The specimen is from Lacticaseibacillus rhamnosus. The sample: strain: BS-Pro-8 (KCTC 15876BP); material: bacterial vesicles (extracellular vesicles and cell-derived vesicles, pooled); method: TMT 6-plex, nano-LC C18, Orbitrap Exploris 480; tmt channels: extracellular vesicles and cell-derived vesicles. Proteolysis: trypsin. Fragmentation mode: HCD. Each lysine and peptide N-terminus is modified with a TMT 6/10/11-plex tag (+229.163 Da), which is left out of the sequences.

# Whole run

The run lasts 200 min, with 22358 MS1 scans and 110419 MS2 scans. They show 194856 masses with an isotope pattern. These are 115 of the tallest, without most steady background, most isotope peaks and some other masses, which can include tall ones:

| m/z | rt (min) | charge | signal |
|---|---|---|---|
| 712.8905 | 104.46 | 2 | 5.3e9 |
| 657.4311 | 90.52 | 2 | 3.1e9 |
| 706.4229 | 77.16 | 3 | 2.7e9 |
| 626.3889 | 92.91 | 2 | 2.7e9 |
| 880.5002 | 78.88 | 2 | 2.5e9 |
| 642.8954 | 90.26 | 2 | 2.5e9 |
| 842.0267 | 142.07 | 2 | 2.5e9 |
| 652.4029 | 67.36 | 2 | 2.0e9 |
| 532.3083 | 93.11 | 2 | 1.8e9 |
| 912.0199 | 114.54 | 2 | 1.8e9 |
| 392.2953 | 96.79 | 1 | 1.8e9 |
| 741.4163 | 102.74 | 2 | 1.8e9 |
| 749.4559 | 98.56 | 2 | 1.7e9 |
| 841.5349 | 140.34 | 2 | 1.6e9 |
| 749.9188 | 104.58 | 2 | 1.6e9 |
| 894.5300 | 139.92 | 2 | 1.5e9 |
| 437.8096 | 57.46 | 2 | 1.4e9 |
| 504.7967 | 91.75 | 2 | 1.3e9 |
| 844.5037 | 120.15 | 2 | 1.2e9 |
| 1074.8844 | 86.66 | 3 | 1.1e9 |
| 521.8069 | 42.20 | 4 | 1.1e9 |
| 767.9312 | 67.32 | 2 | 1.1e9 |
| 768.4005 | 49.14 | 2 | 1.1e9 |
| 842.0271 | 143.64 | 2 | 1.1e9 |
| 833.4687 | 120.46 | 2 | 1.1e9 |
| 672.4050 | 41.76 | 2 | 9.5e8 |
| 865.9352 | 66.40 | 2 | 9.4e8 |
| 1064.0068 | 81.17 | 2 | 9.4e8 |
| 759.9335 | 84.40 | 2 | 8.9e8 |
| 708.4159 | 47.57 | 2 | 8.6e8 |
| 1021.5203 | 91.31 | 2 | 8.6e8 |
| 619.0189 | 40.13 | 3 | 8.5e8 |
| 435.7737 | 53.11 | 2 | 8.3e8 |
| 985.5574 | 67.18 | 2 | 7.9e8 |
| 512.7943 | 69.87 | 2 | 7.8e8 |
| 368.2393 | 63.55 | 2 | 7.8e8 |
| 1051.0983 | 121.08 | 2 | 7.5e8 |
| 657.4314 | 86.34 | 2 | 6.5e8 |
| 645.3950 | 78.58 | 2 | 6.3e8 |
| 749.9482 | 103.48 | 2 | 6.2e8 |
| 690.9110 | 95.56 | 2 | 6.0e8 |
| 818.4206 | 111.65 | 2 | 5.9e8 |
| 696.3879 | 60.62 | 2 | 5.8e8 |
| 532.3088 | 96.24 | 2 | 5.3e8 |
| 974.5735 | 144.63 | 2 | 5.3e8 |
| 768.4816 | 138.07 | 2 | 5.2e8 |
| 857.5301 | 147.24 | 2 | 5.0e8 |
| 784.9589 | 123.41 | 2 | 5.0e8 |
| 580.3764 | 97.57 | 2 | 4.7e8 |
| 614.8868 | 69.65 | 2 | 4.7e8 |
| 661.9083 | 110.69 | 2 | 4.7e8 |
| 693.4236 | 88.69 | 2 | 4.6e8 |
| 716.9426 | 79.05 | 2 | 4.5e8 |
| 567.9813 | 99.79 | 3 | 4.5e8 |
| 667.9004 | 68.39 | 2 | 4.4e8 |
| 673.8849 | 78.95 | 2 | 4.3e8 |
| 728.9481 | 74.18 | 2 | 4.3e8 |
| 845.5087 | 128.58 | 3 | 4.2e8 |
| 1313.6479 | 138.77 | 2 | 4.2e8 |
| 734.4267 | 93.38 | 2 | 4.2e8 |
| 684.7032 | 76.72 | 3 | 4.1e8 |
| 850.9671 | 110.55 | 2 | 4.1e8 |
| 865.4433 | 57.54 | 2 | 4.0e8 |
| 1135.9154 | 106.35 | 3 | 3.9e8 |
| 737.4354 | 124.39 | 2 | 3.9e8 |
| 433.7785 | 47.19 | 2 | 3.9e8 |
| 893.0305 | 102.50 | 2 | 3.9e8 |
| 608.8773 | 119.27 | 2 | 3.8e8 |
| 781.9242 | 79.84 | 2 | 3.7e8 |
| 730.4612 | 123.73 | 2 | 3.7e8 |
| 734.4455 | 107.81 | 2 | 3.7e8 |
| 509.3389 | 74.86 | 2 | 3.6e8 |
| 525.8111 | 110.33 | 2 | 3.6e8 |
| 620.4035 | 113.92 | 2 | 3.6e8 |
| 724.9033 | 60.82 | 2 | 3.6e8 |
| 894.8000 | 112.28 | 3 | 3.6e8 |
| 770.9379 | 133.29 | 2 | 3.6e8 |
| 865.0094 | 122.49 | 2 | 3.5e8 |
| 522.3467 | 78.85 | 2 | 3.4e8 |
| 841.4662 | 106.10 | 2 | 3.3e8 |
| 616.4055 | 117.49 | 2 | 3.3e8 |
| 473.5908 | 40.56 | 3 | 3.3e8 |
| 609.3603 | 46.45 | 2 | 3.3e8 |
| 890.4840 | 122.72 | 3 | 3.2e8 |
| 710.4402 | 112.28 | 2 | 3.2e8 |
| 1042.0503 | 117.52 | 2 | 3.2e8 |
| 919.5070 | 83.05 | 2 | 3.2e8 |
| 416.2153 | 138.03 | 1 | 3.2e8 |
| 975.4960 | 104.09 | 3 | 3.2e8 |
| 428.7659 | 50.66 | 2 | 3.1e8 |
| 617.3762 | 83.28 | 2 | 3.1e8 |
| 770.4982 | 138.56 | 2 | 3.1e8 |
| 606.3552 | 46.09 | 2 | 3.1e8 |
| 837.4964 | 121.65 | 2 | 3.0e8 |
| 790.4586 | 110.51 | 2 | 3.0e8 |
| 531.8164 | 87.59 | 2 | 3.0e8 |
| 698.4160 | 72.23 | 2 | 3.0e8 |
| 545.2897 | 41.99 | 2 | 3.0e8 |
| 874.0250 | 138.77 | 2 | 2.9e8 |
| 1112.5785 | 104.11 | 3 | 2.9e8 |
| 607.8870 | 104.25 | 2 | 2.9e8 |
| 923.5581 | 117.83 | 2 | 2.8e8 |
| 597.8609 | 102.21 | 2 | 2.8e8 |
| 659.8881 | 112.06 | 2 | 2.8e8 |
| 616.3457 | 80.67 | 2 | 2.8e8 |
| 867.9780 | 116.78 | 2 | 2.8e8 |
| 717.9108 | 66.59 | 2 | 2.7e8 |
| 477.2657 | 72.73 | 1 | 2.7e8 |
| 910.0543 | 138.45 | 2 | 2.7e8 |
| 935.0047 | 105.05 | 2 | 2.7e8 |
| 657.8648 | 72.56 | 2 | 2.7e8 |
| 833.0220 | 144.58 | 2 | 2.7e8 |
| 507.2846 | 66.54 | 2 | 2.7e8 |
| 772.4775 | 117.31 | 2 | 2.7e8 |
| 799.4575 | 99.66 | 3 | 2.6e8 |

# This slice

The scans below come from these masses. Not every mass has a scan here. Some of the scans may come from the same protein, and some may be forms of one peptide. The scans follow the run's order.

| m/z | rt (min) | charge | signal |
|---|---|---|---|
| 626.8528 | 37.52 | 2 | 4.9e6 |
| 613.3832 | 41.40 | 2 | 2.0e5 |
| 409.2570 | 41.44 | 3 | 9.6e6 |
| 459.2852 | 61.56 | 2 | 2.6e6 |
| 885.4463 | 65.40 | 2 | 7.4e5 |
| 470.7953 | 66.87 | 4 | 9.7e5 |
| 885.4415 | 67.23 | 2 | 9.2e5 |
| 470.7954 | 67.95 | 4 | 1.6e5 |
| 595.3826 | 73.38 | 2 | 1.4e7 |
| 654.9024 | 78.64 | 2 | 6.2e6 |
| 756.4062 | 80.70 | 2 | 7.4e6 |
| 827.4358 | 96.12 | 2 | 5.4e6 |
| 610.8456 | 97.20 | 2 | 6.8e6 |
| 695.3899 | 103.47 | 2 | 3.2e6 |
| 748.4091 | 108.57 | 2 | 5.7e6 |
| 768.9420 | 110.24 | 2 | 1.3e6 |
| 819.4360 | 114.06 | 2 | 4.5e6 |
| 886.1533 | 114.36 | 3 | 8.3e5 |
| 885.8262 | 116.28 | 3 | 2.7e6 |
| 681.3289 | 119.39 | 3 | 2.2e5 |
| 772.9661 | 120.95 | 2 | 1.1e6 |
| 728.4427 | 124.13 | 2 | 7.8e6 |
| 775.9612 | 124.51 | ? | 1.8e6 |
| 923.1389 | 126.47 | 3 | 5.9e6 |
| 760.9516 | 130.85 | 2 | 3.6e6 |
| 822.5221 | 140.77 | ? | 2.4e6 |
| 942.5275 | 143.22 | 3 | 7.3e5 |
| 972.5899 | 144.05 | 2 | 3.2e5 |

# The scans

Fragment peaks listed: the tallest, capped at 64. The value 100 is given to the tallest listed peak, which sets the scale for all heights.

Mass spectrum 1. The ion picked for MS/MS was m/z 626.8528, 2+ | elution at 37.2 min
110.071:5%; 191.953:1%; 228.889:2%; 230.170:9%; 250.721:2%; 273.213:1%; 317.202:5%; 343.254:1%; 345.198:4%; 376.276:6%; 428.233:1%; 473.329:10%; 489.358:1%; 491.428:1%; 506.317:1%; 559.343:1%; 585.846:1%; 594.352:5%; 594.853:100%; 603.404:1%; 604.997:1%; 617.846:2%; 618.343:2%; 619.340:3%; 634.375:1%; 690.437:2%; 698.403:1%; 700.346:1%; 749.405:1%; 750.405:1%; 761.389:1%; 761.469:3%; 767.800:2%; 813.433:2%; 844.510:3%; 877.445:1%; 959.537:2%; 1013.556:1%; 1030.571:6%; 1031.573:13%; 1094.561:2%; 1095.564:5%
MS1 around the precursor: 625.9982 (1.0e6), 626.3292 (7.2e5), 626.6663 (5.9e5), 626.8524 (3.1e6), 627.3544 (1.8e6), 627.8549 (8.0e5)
Annotated peaks: 376.276 y1, 489.358 y2, 603.404 y3, 690.437 y4, 761.469 y5, 345.198 b1, 844.510 y6-CH4SO, 428.233 b2-CH4SO, 700.346 b5-CH4SO, 813.433 b6-CH4SO, 317.202 a1, 594.853 precursor-CH4SO^2, 617.846 precursor-H2O^2, 618.343 precursor-NH3^2, 230.170 intact tag
Sequence: DM[Oxidation]ASNIK (confidence 0.90)

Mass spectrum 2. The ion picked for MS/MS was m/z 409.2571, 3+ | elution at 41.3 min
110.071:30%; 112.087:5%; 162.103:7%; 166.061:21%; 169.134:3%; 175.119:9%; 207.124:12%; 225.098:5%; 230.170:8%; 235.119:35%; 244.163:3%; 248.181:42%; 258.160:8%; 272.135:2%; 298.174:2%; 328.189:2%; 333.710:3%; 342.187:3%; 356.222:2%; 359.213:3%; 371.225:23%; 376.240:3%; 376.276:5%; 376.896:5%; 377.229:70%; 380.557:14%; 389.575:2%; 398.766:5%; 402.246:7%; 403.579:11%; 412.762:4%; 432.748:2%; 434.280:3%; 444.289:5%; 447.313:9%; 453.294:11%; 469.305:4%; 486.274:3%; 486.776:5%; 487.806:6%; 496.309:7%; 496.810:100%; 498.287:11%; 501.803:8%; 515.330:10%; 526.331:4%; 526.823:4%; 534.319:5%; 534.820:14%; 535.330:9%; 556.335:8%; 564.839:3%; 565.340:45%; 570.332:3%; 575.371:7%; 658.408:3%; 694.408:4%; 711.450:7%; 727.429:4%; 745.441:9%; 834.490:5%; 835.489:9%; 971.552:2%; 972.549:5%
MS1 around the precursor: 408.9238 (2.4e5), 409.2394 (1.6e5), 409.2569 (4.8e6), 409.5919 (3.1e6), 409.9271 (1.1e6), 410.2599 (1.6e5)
Annotated peaks: 175.119 y1, 402.246 y3, 515.330 y4, 711.450 y6, 434.280 y7^2, 359.213 b1, 258.160 b2^2, 356.222 b4^2, 412.762 b5^2, 469.305 b6^2, 526.331 b7^2, 272.135 y2-NH3, 498.287 b2-NH3, 298.174 b3-NH3^2, 694.408 b4-NH3, 403.579 precursor-NH3^3, 112.087 Imm-R-NH3, 230.170 intact tag
Sequence: ERPVLLNR (confidence 0.90)

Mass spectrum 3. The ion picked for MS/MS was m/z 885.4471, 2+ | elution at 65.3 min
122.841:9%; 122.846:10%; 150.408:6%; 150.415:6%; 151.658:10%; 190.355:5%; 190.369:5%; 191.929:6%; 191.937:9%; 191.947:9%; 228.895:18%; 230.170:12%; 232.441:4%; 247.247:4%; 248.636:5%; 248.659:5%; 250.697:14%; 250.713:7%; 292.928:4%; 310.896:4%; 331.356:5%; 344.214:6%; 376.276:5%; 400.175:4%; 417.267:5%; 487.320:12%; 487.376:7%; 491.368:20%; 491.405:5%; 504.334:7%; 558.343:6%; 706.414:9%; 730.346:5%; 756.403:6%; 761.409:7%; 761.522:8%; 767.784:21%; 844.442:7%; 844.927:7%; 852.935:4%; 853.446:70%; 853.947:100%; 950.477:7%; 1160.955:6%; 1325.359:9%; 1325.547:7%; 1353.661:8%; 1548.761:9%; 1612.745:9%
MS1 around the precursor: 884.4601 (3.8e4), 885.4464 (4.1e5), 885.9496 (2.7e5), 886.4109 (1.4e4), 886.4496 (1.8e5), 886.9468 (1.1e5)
Annotated peaks: 376.276 y1, 504.334 y2, 706.414 y4, 950.477 y6, 344.214 b1, 558.343 b3, 417.267 a2, 853.446 precursor-CH4SO^2, 230.170 intact tag, 853.947 precursor-CH4SO^2 iso1
Sequence: NTLM[Oxidation]DEDMAQK (confidence 0.90)

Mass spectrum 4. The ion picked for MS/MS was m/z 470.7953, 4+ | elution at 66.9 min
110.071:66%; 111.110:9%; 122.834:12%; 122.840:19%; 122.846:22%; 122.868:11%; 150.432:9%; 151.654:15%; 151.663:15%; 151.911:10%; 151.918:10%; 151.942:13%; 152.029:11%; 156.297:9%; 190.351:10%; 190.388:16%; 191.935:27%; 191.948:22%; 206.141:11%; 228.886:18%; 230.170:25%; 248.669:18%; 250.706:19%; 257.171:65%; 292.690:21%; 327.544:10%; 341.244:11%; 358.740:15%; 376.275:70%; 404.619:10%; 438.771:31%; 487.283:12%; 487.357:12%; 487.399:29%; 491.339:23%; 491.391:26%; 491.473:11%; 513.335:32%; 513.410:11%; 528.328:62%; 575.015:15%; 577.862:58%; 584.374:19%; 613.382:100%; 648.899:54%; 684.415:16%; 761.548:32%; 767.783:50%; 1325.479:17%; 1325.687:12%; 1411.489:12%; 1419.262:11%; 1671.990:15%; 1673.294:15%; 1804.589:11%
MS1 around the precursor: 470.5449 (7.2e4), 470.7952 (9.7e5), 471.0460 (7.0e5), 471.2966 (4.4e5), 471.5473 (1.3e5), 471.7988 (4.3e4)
Annotated peaks: 376.275 y1, 513.335 y2, 257.171 y2^2, 584.374 y3, 292.690 y3^2, 358.740 b2^2, 528.328 b5^2, 577.862 b6^2, 613.382 b7^2, 648.899 b8^2, 684.415 b9^2, 110.071 Imm-H, 230.170 intact tag
Sequence: EKPEIVAAAHK (confidence 0.99)

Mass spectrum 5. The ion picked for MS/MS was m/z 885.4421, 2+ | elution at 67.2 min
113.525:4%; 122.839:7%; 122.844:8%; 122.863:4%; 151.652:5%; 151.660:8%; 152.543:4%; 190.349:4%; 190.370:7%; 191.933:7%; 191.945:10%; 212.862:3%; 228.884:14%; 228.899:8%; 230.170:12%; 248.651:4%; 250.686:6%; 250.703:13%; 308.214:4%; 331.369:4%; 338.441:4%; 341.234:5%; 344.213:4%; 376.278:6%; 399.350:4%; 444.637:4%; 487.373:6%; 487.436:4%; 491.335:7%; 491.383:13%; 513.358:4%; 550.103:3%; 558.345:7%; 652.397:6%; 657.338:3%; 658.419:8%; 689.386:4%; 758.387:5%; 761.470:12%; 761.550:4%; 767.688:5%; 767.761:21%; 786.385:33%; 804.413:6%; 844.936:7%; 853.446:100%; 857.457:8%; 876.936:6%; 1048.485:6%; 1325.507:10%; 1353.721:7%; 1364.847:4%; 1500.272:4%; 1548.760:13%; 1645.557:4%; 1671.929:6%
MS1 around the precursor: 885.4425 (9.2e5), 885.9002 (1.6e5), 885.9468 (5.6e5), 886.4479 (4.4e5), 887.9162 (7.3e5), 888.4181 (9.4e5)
Same precursor as scan 3, but 2 min later. A modification may sit on another residue here, which would move the fragments between the two sites. Shared peaks include that scan's b1, b3 and y1.
Annotated peaks: 376.278 y1, 344.213 b1, 558.345 b3, 689.386 b4, 804.413 b5, 1048.485 b7, 853.446 precursor-CH4SO^2, 876.936 precursor-NH3^2, 230.170 intact tag
Sequence: NTLMDEDM[Oxidation]AQK (confidence 0.90)

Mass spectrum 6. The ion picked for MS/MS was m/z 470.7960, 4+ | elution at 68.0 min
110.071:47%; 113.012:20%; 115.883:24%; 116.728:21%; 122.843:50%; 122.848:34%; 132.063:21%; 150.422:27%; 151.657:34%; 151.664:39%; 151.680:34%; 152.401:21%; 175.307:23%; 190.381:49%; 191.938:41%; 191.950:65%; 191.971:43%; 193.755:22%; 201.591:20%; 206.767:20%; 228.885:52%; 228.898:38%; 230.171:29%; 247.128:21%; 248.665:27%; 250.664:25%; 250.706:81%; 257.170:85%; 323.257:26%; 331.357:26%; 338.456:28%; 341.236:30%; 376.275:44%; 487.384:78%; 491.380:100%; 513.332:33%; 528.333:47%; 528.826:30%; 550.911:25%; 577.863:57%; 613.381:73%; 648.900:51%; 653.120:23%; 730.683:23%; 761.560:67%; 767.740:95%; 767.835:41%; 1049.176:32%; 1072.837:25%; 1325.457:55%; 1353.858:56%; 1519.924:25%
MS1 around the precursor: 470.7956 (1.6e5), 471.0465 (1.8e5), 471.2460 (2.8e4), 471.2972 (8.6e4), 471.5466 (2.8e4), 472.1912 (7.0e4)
The same precursor as scan 4. The peaks in common include that scan's b5^2, b6^2, b7^2, b8^2, y1, y2 and y2^2.
Annotated peaks: 376.275 y1, 513.332 y2, 257.170 y2^2, 528.333 b5^2, 577.863 b6^2, 613.381 b7^2, 648.900 b8^2, 110.071 Imm-H, 230.171 intact tag
Sequence: EKPEIVAAAHK (confidence 0.99)

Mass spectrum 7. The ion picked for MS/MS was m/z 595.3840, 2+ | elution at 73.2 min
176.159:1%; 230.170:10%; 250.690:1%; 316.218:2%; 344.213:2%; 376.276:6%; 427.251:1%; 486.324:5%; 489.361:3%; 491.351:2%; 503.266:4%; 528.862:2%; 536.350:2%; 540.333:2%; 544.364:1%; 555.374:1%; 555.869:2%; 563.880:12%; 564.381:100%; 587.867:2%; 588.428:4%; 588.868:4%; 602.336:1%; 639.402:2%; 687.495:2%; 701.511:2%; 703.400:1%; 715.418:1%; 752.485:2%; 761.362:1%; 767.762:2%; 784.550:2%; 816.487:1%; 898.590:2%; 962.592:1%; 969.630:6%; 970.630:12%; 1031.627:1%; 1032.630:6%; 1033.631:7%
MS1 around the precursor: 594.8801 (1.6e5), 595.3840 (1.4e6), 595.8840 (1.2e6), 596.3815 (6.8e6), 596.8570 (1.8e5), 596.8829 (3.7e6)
Annotated peaks: 376.276 y1, 588.428 y3, 687.495 y4, 503.266 b3, 602.336 b4, 715.418 b5, 230.170 intact tag
Sequence: TGDVLVK (confidence 0.90)

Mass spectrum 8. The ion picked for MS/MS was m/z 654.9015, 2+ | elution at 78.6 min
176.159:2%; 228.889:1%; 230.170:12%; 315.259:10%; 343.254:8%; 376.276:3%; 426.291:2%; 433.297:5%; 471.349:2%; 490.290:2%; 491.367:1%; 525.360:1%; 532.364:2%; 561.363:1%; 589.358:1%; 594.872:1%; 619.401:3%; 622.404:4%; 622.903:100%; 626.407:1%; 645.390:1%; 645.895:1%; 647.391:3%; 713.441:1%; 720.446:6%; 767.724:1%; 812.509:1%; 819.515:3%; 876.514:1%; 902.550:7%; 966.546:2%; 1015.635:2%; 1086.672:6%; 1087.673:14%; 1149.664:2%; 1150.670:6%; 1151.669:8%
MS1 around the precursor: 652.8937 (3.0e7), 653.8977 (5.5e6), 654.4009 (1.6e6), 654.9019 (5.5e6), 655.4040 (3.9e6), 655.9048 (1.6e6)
Annotated peaks: 376.276 y1, 433.297 y2, 532.364 y3, 619.401 y4, 720.446 y5, 819.515 y6, 966.546 y7, 343.254 b1, 490.290 b2, 589.358 b3, 876.514 b6, 902.550 y7-CH4SO, 426.291 b2-CH4SO, 525.360 b3-CH4SO, 626.407 b4-CH4SO, 713.441 b5-CH4SO, 812.509 b6-CH4SO, 315.259 a1, 561.363 a3, 622.903 precursor-CH4SO^2, 645.895 precursor-H2O^2, 230.170 intact tag
Sequence: IM[Oxidation]VTSVGK (confidence 0.99)

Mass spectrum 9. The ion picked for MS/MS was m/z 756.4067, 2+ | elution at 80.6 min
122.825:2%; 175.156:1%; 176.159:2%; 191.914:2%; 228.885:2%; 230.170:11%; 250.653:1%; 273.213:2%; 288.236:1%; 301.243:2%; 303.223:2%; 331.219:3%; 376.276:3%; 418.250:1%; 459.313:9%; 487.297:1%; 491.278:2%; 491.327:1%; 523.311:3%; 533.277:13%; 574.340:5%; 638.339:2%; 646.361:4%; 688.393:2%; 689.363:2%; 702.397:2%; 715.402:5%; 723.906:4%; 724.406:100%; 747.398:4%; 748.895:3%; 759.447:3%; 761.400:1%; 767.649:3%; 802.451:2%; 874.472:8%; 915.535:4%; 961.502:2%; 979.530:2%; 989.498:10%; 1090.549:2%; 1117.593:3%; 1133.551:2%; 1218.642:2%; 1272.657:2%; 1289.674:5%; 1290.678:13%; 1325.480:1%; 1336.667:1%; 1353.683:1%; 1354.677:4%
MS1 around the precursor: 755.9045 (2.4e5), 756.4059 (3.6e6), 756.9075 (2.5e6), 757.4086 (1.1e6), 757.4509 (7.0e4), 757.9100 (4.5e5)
Annotated peaks: 376.276 y1, 523.311 y2, 638.339 y3, 979.530 y6, 331.219 b1, 418.250 b2, 533.277 b3, 646.361 b4, 759.447 b5, 874.472 b6, 989.498 b7, 459.313 y2-CH4SO, 574.340 y3-CH4SO, 689.363 y4-CH4SO, 802.451 y5-CH4SO, 915.535 y6-CH4SO, 1117.593 y8-CH4SO, 303.223 a1, 961.502 a7, 724.406 precursor-CH4SO^2, 747.398 precursor-H2O^2, 230.170 intact tag
Sequence: TSDLLDDM[Oxidation]K (confidence 0.99)

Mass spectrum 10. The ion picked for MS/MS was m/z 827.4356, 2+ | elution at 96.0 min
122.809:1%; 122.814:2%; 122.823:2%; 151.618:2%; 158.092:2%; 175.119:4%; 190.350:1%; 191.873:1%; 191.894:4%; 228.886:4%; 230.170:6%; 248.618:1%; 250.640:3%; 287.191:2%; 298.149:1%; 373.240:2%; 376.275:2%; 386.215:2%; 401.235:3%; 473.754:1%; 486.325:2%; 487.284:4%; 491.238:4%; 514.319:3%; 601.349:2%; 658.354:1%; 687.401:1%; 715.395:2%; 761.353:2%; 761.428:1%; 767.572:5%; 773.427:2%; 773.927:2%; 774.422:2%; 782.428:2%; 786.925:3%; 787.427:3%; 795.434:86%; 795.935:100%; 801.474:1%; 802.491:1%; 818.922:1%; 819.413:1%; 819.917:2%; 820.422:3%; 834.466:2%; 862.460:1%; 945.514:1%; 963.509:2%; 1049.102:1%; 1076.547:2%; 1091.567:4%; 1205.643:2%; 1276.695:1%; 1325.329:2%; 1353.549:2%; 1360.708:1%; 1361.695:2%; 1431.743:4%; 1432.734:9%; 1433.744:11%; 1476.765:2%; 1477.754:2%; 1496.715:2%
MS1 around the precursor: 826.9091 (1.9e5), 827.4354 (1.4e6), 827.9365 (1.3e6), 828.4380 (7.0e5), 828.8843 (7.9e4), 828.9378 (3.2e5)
Annotated peaks: 175.119 y1, 287.191 b1, 401.235 b2, 514.319 b3, 601.349 b4, 715.395 b5, 862.460 b6, 963.509 b7, 1091.567 b8, 158.092 y1-NH3, 386.215 y4-CH4SO, 1076.547 y10-CH4SO, 373.240 a2, 486.325 a3, 687.401 a5, 834.466 a6, 795.434 precursor-CH4SO^2, 818.922 precursor-NH3^2, 230.170 intact tag, 795.935 precursor-CH4SO^2 iso1
Sequence: GNISNFTQLAGM[Oxidation]R (confidence 0.90)

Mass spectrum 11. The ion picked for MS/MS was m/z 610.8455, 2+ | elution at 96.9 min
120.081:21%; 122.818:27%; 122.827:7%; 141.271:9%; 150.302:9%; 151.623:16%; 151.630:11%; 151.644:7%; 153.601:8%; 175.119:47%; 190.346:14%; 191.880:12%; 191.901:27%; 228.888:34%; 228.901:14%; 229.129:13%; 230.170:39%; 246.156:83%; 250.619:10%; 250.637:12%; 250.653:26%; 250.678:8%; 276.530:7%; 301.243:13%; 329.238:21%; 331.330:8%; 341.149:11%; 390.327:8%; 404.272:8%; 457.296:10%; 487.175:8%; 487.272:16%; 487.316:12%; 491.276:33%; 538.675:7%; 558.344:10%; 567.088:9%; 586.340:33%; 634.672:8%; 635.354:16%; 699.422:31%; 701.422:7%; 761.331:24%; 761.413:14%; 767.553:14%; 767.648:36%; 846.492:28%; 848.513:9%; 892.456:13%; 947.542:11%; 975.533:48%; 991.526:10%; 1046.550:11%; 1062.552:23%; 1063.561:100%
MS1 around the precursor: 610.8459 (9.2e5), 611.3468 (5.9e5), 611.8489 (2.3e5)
Annotated peaks: 175.119 y1, 246.156 y2, 635.354 y5, 892.456 y7, 329.238 b1, 457.296 b2, 586.340 b3, 699.422 b4, 846.492 b5, 975.533 b6, 229.129 y2-NH3, 301.243 a1, 558.344 a3, 947.542 a6, 120.081 Imm-F, 230.170 intact tag
Sequence: VQEIFEAR (confidence 0.99)

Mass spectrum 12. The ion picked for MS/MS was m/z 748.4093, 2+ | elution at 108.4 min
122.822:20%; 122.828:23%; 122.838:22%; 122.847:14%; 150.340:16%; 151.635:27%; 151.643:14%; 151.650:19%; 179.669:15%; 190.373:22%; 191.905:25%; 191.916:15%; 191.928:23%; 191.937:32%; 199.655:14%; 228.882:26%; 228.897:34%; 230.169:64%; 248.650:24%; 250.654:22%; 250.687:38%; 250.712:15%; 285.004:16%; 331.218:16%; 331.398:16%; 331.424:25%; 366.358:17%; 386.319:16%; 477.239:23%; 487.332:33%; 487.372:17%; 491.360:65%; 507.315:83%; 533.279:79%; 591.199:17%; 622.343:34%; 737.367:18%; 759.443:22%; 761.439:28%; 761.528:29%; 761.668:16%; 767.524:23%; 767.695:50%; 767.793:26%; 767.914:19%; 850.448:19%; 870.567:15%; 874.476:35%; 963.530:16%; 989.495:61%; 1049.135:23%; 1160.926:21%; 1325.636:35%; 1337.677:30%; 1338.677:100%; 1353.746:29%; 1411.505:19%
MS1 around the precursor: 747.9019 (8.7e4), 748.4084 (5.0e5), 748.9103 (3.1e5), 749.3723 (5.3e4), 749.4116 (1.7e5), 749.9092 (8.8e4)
Compared with scan 9, this peptide measures about 15.99 Da lighter. The peaks in common include that scan's b1, b3, b5, b6 and b7. Moved by the same mass: scan 9's y2 to 507.315, y3 to 622.343, y6 to 963.530.
Annotated peaks: 507.315 y2, 622.343 y3, 737.367 y4, 850.448 y5, 963.530 y6, 331.218 b1, 533.279 b3, 759.443 b5, 874.476 b6, 989.495 b7, 230.169 intact tag
Sequence: TSDLLDDMK (confidence 0.99)

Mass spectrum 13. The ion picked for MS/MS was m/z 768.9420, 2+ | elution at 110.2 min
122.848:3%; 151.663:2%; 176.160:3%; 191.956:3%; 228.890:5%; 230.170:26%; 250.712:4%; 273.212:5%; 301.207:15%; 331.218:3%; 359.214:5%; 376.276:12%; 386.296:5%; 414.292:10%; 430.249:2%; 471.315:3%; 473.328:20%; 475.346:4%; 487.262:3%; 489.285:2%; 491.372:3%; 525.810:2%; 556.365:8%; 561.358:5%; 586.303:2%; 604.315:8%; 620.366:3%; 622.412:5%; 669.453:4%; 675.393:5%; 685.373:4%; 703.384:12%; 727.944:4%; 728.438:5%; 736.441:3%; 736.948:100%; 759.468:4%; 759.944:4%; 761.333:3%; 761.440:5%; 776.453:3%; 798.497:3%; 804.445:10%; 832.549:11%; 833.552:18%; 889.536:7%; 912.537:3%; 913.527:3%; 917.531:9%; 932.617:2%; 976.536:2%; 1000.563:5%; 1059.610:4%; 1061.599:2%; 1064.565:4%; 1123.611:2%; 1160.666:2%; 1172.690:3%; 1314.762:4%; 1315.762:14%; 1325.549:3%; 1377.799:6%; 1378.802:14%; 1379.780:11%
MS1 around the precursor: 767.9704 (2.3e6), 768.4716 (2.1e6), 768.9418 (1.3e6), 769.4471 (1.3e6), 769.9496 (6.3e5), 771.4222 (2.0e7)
Annotated peaks: 376.276 y1, 473.328 y2, 620.366 y3, 976.536 y6, 1123.611 y7, 301.207 b1, 414.292 b2, 561.358 b3, 804.445 b5, 917.531 b6, 1064.565 b7, 556.365 y3-CH4SO, 669.453 y4-CH4SO, 798.497 y5-CH4SO, 912.537 y6-CH4SO, 1059.610 y7-CH4SO, 1172.690 y8-CH4SO, 1000.563 b7-CH4SO, 273.212 a1, 386.296 a2, 776.453 a5, 889.536 a6, 736.948 precursor-CH4SO^2, 759.944 precursor-H2O^2, 230.170 intact tag
Sequence: AIFNEIM[Oxidation]PK (confidence 0.90)
Probably co-isolated: EASSVPIFVK [z=2] - 430.249 b2, 475.346 y2, 604.315 b4, 622.412 y3, 703.384 b5, 832.549 y5

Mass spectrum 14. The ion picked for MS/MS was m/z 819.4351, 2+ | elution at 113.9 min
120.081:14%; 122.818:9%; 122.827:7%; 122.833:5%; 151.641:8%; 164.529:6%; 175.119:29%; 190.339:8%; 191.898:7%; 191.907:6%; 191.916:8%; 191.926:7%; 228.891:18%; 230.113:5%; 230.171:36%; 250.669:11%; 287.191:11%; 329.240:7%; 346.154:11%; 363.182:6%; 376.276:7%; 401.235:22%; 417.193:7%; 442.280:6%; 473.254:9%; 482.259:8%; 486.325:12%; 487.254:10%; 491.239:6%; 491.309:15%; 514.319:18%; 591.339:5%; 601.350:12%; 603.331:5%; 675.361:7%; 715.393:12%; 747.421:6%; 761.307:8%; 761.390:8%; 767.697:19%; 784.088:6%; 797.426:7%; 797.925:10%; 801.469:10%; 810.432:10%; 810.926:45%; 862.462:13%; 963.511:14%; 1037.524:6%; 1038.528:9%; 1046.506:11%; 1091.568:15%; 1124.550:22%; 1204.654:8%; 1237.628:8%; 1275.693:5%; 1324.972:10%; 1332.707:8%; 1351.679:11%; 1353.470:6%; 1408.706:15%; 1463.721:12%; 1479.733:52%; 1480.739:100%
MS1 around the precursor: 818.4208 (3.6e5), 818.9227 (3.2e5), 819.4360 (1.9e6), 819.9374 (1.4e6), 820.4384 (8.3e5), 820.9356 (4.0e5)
Relative to scan 10, this peptide measures about 16.00 Da lighter. Shared peaks include that scan's b2, b3, b4, b5, b6, b7, b8 and y1.
Annotated peaks: 175.119 y1, 363.182 y3, 675.361 y6, 1037.524 y9, 1124.550 y10, 1237.628 y11, 1351.679 y12, 287.191 b1, 401.235 b2, 514.319 b3, 601.350 b4, 715.393 b5, 862.462 b6, 963.511 b7, 1091.568 b8, 1204.654 b9, 1275.693 b10, 1332.707 b11, 346.154 y3-NH3, 417.193 y4-NH3, 486.325 a3, 810.432 precursor-H2O^2, 810.926 precursor-NH3^2, 120.081 Imm-F, 230.171 intact tag
Sequence: GNISNFTQLAGMR (confidence 0.99)

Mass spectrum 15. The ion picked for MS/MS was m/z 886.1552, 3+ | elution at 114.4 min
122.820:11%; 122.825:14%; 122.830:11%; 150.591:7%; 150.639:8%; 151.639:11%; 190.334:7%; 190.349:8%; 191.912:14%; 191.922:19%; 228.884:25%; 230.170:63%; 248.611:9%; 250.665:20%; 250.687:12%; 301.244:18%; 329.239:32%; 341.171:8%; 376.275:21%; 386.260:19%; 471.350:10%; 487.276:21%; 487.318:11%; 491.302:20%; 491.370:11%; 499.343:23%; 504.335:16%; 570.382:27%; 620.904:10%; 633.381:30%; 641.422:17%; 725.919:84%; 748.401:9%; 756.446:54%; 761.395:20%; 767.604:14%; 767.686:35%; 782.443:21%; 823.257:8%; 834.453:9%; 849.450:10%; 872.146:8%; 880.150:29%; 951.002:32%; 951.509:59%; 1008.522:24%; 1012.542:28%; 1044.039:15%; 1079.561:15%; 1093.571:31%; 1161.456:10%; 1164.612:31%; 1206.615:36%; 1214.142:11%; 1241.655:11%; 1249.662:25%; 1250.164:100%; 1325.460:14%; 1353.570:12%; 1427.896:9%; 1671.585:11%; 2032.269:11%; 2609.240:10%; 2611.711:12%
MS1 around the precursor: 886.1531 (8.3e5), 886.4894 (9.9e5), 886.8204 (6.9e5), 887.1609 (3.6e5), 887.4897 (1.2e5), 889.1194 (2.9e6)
Annotated peaks: 376.275 y1, 504.335 y2, 633.381 y3, 748.401 y4, 849.450 y5, 1093.571 y7, 725.919 y8^2, 951.002 y12^2, 1008.522 y13^2, 1044.039 y14^2, 1079.561 y15^2, 1164.612 y17^2, 329.239 b1, 386.260 b2, 499.343 b3, 570.382 b4, 641.422 b5, 756.446 b6, 1206.615 b10, 782.443 b11^2, 1012.542 b15^2, 301.244 a1, 471.350 a3, 880.150 precursor-H2O^3, 230.170 intact tag, 951.509 y12^2 iso1
Sequence: VGIAAN[Deamidated]SFTDKPFTDEQK (confidence 0.99)

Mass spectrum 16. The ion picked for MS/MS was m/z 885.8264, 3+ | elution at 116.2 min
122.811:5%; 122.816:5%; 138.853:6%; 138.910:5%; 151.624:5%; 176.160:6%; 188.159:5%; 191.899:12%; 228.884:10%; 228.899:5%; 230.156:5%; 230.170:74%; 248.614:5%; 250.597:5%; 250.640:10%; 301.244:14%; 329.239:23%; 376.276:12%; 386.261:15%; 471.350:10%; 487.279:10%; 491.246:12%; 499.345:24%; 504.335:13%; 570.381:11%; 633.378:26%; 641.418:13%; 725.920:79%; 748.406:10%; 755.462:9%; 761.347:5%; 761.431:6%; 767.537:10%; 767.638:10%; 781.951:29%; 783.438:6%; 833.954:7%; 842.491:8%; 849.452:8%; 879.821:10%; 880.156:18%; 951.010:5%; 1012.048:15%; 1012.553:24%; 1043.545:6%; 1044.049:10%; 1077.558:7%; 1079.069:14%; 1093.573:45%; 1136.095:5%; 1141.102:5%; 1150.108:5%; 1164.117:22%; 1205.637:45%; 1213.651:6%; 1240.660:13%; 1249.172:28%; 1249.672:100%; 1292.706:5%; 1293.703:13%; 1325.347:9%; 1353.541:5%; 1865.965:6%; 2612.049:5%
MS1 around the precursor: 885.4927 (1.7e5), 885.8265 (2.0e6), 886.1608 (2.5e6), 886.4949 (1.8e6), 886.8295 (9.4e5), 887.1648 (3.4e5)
Compared with scan 15, the neutral mass is about 0.99 Da lighter. The peaks in common include that scan's y1, y2, y3, y4, y5, y7, y8^2 and y12^2. Shifted by that mass, divided by the ion's charge: scan 15's b6 to 755.462, b10 to 1205.637, b11^2 to 781.951, b15^2 to 1012.048, y14^2 to 1043.545.
Annotated peaks: 376.276 y1, 504.335 y2, 633.378 y3, 748.406 y4, 849.452 y5, 1093.573 y7, 725.920 y8^2, 783.438 y9^2, 833.954 y10^2, 951.010 y12^2, 1043.545 y14^2, 1079.069 y15^2, 1164.117 y17^2, 329.239 b1, 386.261 b2, 499.345 b3, 570.381 b4, 641.418 b5, 755.462 b6, 842.491 b7, 1205.637 b10, 781.951 b11^2, 1012.048 b15^2, 301.244 a1, 471.350 a3, 879.821 precursor-H2O^3, 880.156 precursor-NH3^3, 230.170 intact tag, 1012.553 b15^2 iso1, 1044.049 y14^2 iso1
Sequence: VGIAANSFTDKPFTDEQK (confidence 0.99)

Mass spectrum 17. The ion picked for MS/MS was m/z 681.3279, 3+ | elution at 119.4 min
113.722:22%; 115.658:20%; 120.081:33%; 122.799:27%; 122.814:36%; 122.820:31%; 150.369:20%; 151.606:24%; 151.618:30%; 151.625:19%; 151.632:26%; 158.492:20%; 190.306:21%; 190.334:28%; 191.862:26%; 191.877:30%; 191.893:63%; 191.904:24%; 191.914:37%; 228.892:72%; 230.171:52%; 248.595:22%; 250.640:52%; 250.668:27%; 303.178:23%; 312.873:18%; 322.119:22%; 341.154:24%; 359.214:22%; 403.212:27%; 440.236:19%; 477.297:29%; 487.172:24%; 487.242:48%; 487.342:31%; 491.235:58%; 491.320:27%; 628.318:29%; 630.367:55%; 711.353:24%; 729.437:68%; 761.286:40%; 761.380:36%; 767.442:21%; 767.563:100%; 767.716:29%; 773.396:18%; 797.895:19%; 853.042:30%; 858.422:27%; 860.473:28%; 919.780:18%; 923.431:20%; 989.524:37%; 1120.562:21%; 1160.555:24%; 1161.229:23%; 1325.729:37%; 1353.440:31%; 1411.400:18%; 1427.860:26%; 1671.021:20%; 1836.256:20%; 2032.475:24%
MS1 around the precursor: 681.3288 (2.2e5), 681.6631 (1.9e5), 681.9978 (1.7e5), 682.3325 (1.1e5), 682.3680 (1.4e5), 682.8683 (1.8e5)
Annotated peaks: 303.178 y3, 440.236 y4, 628.318 y6, 359.214 b1, 630.367 b4, 729.437 b5, 860.473 b6, 989.524 b7, 1120.562 b8, 711.353 y7-CH4SO, 858.422 y8-CH4SO, 120.081 Imm-F, 230.171 intact tag
Sequence: EGLTVMEMFM[Oxidation]STHGAR (confidence 0.90); alternatively EGLTVMEM[Oxidation]FMSTHGAR (confidence 0.05)
The peaks do not settle the modification site.

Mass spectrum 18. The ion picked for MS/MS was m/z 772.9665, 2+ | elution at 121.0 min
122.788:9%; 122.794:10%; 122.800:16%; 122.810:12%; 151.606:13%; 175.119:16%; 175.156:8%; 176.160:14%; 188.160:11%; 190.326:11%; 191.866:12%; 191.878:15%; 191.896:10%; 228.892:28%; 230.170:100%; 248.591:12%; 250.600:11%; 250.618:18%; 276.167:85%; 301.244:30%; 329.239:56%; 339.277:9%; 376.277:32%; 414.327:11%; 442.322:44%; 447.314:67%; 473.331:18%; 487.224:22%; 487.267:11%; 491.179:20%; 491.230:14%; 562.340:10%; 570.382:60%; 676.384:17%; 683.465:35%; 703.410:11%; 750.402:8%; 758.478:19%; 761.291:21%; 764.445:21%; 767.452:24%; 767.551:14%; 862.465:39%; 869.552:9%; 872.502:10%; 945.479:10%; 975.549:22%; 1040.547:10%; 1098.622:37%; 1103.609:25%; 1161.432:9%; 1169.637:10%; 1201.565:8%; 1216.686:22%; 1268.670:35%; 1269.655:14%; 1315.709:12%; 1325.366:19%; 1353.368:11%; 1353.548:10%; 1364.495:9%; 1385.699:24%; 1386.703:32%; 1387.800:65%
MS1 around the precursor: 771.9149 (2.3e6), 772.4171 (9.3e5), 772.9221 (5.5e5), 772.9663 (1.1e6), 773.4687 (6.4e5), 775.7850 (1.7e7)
Annotated peaks: 376.277 y1, 447.314 y2, 562.340 y3, 676.384 y4, 862.465 y5, 975.549 y6, 1103.609 y7, 1216.686 y8, 329.239 b1, 442.322 b2, 570.382 b3, 683.465 b4, 869.552 b5, 1098.622 b7, 301.244 a1, 414.327 a2, 764.445 precursor-NH3^2, 230.170 intact tag
Sequence: VIQIWNDAK (confidence 0.99)

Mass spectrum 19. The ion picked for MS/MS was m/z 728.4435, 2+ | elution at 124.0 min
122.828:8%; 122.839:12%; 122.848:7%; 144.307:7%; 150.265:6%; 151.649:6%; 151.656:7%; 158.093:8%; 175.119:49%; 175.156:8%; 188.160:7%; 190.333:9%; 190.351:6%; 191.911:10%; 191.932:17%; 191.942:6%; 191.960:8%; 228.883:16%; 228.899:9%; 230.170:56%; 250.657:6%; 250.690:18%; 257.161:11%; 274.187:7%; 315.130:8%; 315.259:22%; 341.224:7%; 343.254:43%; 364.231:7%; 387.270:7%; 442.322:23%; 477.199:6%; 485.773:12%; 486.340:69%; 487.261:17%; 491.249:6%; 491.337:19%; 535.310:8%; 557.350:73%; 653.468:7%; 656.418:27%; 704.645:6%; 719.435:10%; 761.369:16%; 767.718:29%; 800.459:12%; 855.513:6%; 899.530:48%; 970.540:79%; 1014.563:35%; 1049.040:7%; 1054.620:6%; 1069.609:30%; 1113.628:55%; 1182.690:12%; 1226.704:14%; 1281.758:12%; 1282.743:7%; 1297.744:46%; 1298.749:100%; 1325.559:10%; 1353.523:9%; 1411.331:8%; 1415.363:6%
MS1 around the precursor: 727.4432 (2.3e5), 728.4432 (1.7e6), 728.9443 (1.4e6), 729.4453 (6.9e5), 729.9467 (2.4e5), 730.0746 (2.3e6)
Annotated peaks: 175.119 y1, 274.187 y2, 387.270 y3, 486.340 y4, 800.459 y7, 899.530 y8, 1014.563 y9, 1113.628 y10, 343.254 b1, 442.322 b2, 557.350 b3, 656.418 b4, 855.513 b6, 970.540 b7, 1069.609 b8, 1182.690 b9, 1281.758 b10, 158.093 y1-NH3, 257.161 y2-NH3, 315.259 a1, 719.435 precursor-H2O^2, 315.130 internal AQD, 230.170 intact tag
Sequence: LVDVAQDVIVR (confidence 0.99)

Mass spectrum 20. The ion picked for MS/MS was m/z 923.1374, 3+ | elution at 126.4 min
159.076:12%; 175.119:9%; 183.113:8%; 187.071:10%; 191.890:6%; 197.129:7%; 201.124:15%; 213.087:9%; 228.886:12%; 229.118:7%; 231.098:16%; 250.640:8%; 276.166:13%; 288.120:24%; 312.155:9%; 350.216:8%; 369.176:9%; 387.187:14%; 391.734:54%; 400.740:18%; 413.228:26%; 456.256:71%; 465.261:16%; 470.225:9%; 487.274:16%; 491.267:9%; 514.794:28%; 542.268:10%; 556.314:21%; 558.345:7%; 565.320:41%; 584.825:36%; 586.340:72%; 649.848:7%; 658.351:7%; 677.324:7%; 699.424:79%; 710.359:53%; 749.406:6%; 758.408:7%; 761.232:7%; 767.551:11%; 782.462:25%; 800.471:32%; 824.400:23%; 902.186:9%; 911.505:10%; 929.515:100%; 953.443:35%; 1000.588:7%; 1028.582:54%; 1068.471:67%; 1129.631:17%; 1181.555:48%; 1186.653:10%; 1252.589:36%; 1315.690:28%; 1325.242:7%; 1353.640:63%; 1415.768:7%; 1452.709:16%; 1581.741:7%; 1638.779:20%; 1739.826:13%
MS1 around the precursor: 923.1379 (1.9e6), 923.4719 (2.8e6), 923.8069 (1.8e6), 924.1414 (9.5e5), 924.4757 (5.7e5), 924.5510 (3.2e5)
Annotated peaks: 175.119 y1, 276.166 y2, 413.228 y3, 542.268 y4, 710.359 y6, 824.400 y7, 953.443 y8, 1068.471 y9, 1181.555 y10, 1252.589 y11, 1353.640 y12, 677.324 y12^2, 1452.709 y13, 1581.741 y14, 1638.779 y15, 1739.826 y16, 487.274 b3, 586.340 b4, 699.424 b5, 800.471 b6, 929.515 b7, 1028.582 b8, 1129.631 b9, 1186.653 b10, 1315.690 b11, 782.462 b6-H2O, 911.505 b7-H2O, 558.345 a4, 1000.588 a8, 159.076 internal TG, 183.113 internal VT-H2O, 187.071 internal GE, 201.124 internal VT, 213.087 internal TE-H2O, 229.118 internal EV, 231.098 internal TE, 288.120 internal TGE, 387.187 internal EVTG
Sequence: GEAVITEVTGEVTAIDENPAEHTR (confidence 0.99)

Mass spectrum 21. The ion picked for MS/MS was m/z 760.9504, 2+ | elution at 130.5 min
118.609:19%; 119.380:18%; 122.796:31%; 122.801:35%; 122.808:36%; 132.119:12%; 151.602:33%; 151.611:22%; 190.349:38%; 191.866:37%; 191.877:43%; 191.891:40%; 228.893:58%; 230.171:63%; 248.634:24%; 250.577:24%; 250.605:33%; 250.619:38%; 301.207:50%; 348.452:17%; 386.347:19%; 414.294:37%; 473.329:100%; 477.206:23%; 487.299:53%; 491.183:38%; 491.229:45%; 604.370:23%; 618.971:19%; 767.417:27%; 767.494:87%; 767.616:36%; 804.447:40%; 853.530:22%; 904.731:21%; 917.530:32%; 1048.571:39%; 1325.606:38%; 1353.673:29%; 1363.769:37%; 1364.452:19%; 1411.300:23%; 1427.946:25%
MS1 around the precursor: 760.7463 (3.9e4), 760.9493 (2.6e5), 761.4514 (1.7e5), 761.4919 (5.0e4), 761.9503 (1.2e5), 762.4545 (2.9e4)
Compared with scan 13, the neutral mass is about 15.98 Da lighter. The peaks in common include scan 13's b1, b2, b5, b6 and y2. Moved by the same mass: that scan's b7 to 1048.571, y3 to 604.370.
Annotated peaks: 473.329 y2, 604.370 y3, 301.207 b1, 414.294 b2, 804.447 b5, 917.530 b6, 1048.571 b7, 230.171 intact tag
Sequence: AIFNEIMPK (confidence 0.98)

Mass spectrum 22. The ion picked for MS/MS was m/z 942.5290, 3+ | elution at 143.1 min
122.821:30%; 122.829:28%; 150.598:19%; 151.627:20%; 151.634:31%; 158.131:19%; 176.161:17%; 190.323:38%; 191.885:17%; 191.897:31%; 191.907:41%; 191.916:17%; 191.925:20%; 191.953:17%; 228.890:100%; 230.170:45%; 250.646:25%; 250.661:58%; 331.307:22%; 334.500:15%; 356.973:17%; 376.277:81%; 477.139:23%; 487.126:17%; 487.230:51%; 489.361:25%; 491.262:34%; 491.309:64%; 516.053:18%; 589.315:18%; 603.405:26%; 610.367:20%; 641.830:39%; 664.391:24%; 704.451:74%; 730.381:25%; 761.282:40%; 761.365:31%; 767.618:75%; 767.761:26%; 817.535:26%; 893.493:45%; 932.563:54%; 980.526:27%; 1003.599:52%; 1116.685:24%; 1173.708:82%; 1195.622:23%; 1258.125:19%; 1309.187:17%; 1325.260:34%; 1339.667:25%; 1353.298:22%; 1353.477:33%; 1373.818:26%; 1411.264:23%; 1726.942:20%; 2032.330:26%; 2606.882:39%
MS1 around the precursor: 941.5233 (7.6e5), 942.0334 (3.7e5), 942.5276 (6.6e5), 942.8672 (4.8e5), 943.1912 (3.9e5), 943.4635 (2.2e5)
Annotated peaks: 376.277 y1, 489.361 y2, 603.405 y3, 704.451 y4, 817.535 y5, 932.563 y6, 1003.599 y7, 1116.685 y8, 1173.708 y9, 1373.818 y11, 664.391 b4, 893.493 b6, 980.526 b7, 1195.622 b9, 1339.667 b11, 230.170 intact tag
Sequence: TLGYTQSTNSGLTVGIADITNLK (confidence 0.99)

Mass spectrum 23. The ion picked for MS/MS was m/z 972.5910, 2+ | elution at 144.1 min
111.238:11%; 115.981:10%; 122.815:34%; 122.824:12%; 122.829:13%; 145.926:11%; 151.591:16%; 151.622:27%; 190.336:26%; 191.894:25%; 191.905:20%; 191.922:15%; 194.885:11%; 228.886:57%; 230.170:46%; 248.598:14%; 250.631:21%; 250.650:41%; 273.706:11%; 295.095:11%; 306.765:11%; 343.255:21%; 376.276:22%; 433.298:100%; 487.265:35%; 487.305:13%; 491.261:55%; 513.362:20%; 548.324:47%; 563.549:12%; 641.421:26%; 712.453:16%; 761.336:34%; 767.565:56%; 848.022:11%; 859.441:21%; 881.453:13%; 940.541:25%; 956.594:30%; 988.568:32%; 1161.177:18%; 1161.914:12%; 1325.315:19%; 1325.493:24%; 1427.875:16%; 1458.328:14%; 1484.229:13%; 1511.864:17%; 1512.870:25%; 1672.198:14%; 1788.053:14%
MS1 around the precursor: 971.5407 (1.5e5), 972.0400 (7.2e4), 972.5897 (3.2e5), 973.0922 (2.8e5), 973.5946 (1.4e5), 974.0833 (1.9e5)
Annotated peaks: 376.276 y1, 433.298 y2, 548.324 y3, 956.594 y7, 343.255 b1, 513.362 b3, 641.421 b4, 712.453 b5, 988.568 b7, 1511.864 b12, 230.170 intact tag, 1512.870 b12 iso1
Sequence: LGIQAFEPVLVDGK (confidence 0.90)

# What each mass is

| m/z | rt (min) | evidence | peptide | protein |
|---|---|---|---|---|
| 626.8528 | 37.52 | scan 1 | DM[Oxidation]ASNIK | rpoC |
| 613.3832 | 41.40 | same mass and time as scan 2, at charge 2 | ERPVLLNR | rpoC |
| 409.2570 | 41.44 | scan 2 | ERPVLLNR | rpoC |
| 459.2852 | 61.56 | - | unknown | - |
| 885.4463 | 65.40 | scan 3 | NTLM[Oxidation]DEDMAQK | rpoC |
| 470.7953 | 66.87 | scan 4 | EKPEIVAAAHK | rpoC |
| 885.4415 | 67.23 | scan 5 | NTLMDEDM[Oxidation]AQK | rpoC |
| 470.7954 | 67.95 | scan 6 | EKPEIVAAAHK | rpoC |
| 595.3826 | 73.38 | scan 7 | TGDVLVK | rpoC |
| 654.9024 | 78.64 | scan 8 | IM[Oxidation]VTSVGK | rpoC |
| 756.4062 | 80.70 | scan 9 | TSDLLDDM[Oxidation]K | rpoC |
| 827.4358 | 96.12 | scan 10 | GNISNFTQLAGM[Oxidation]R | rpoC |
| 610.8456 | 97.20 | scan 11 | VQEIFEAR | rpoC |
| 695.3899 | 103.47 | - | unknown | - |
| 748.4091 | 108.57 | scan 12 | TSDLLDDMK | rpoC |
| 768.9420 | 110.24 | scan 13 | AIFNEIM[Oxidation]PK | rpoC |
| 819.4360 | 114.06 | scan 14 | GNISNFTQLAGMR | rpoC |
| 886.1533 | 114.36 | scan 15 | VGIAAN[Deamidated]SFTDKPFTDEQK | rpoC |
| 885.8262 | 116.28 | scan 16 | VGIAANSFTDKPFTDEQK | rpoC |
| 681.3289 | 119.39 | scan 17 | EGLTVMEMFM[Oxidation]STHGAR (site uncertain) | rpoC |
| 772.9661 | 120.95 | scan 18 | VIQIWNDAK | rpoC |
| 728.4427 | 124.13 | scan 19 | LVDVAQDVIVR | rpoC |
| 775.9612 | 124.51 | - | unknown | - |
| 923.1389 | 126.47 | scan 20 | GEAVITEVTGEVTAIDENPAEHTR | rpoC |
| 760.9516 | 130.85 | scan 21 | AIFNEIMPK | rpoC |
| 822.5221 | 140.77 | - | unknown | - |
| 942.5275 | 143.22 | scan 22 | TLGYTQSTNSGLTVGIADITNLK | rpoC |
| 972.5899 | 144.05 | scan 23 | LGIQAFEPVLVDGK | rpoC |

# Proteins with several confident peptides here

- Scans 1, 2, 3, 4, 5, 6, 7, 8, 9, 10, 11, 12, 13, 14, 15, 16, 17, 18, 19, 20, 21, 22 and 23: 17 peptides of DNA-directed RNA polymerase subunit beta' (rpoC, A0A508ZAW6). These scans cover residues 378-384, 407-414, 421-434, 537-554, 557-573, 636-678, 701-709, 736-748, 769-784, 804-814, 857-863, 865-875, 957-964 and 968-991 of its 1220 residues.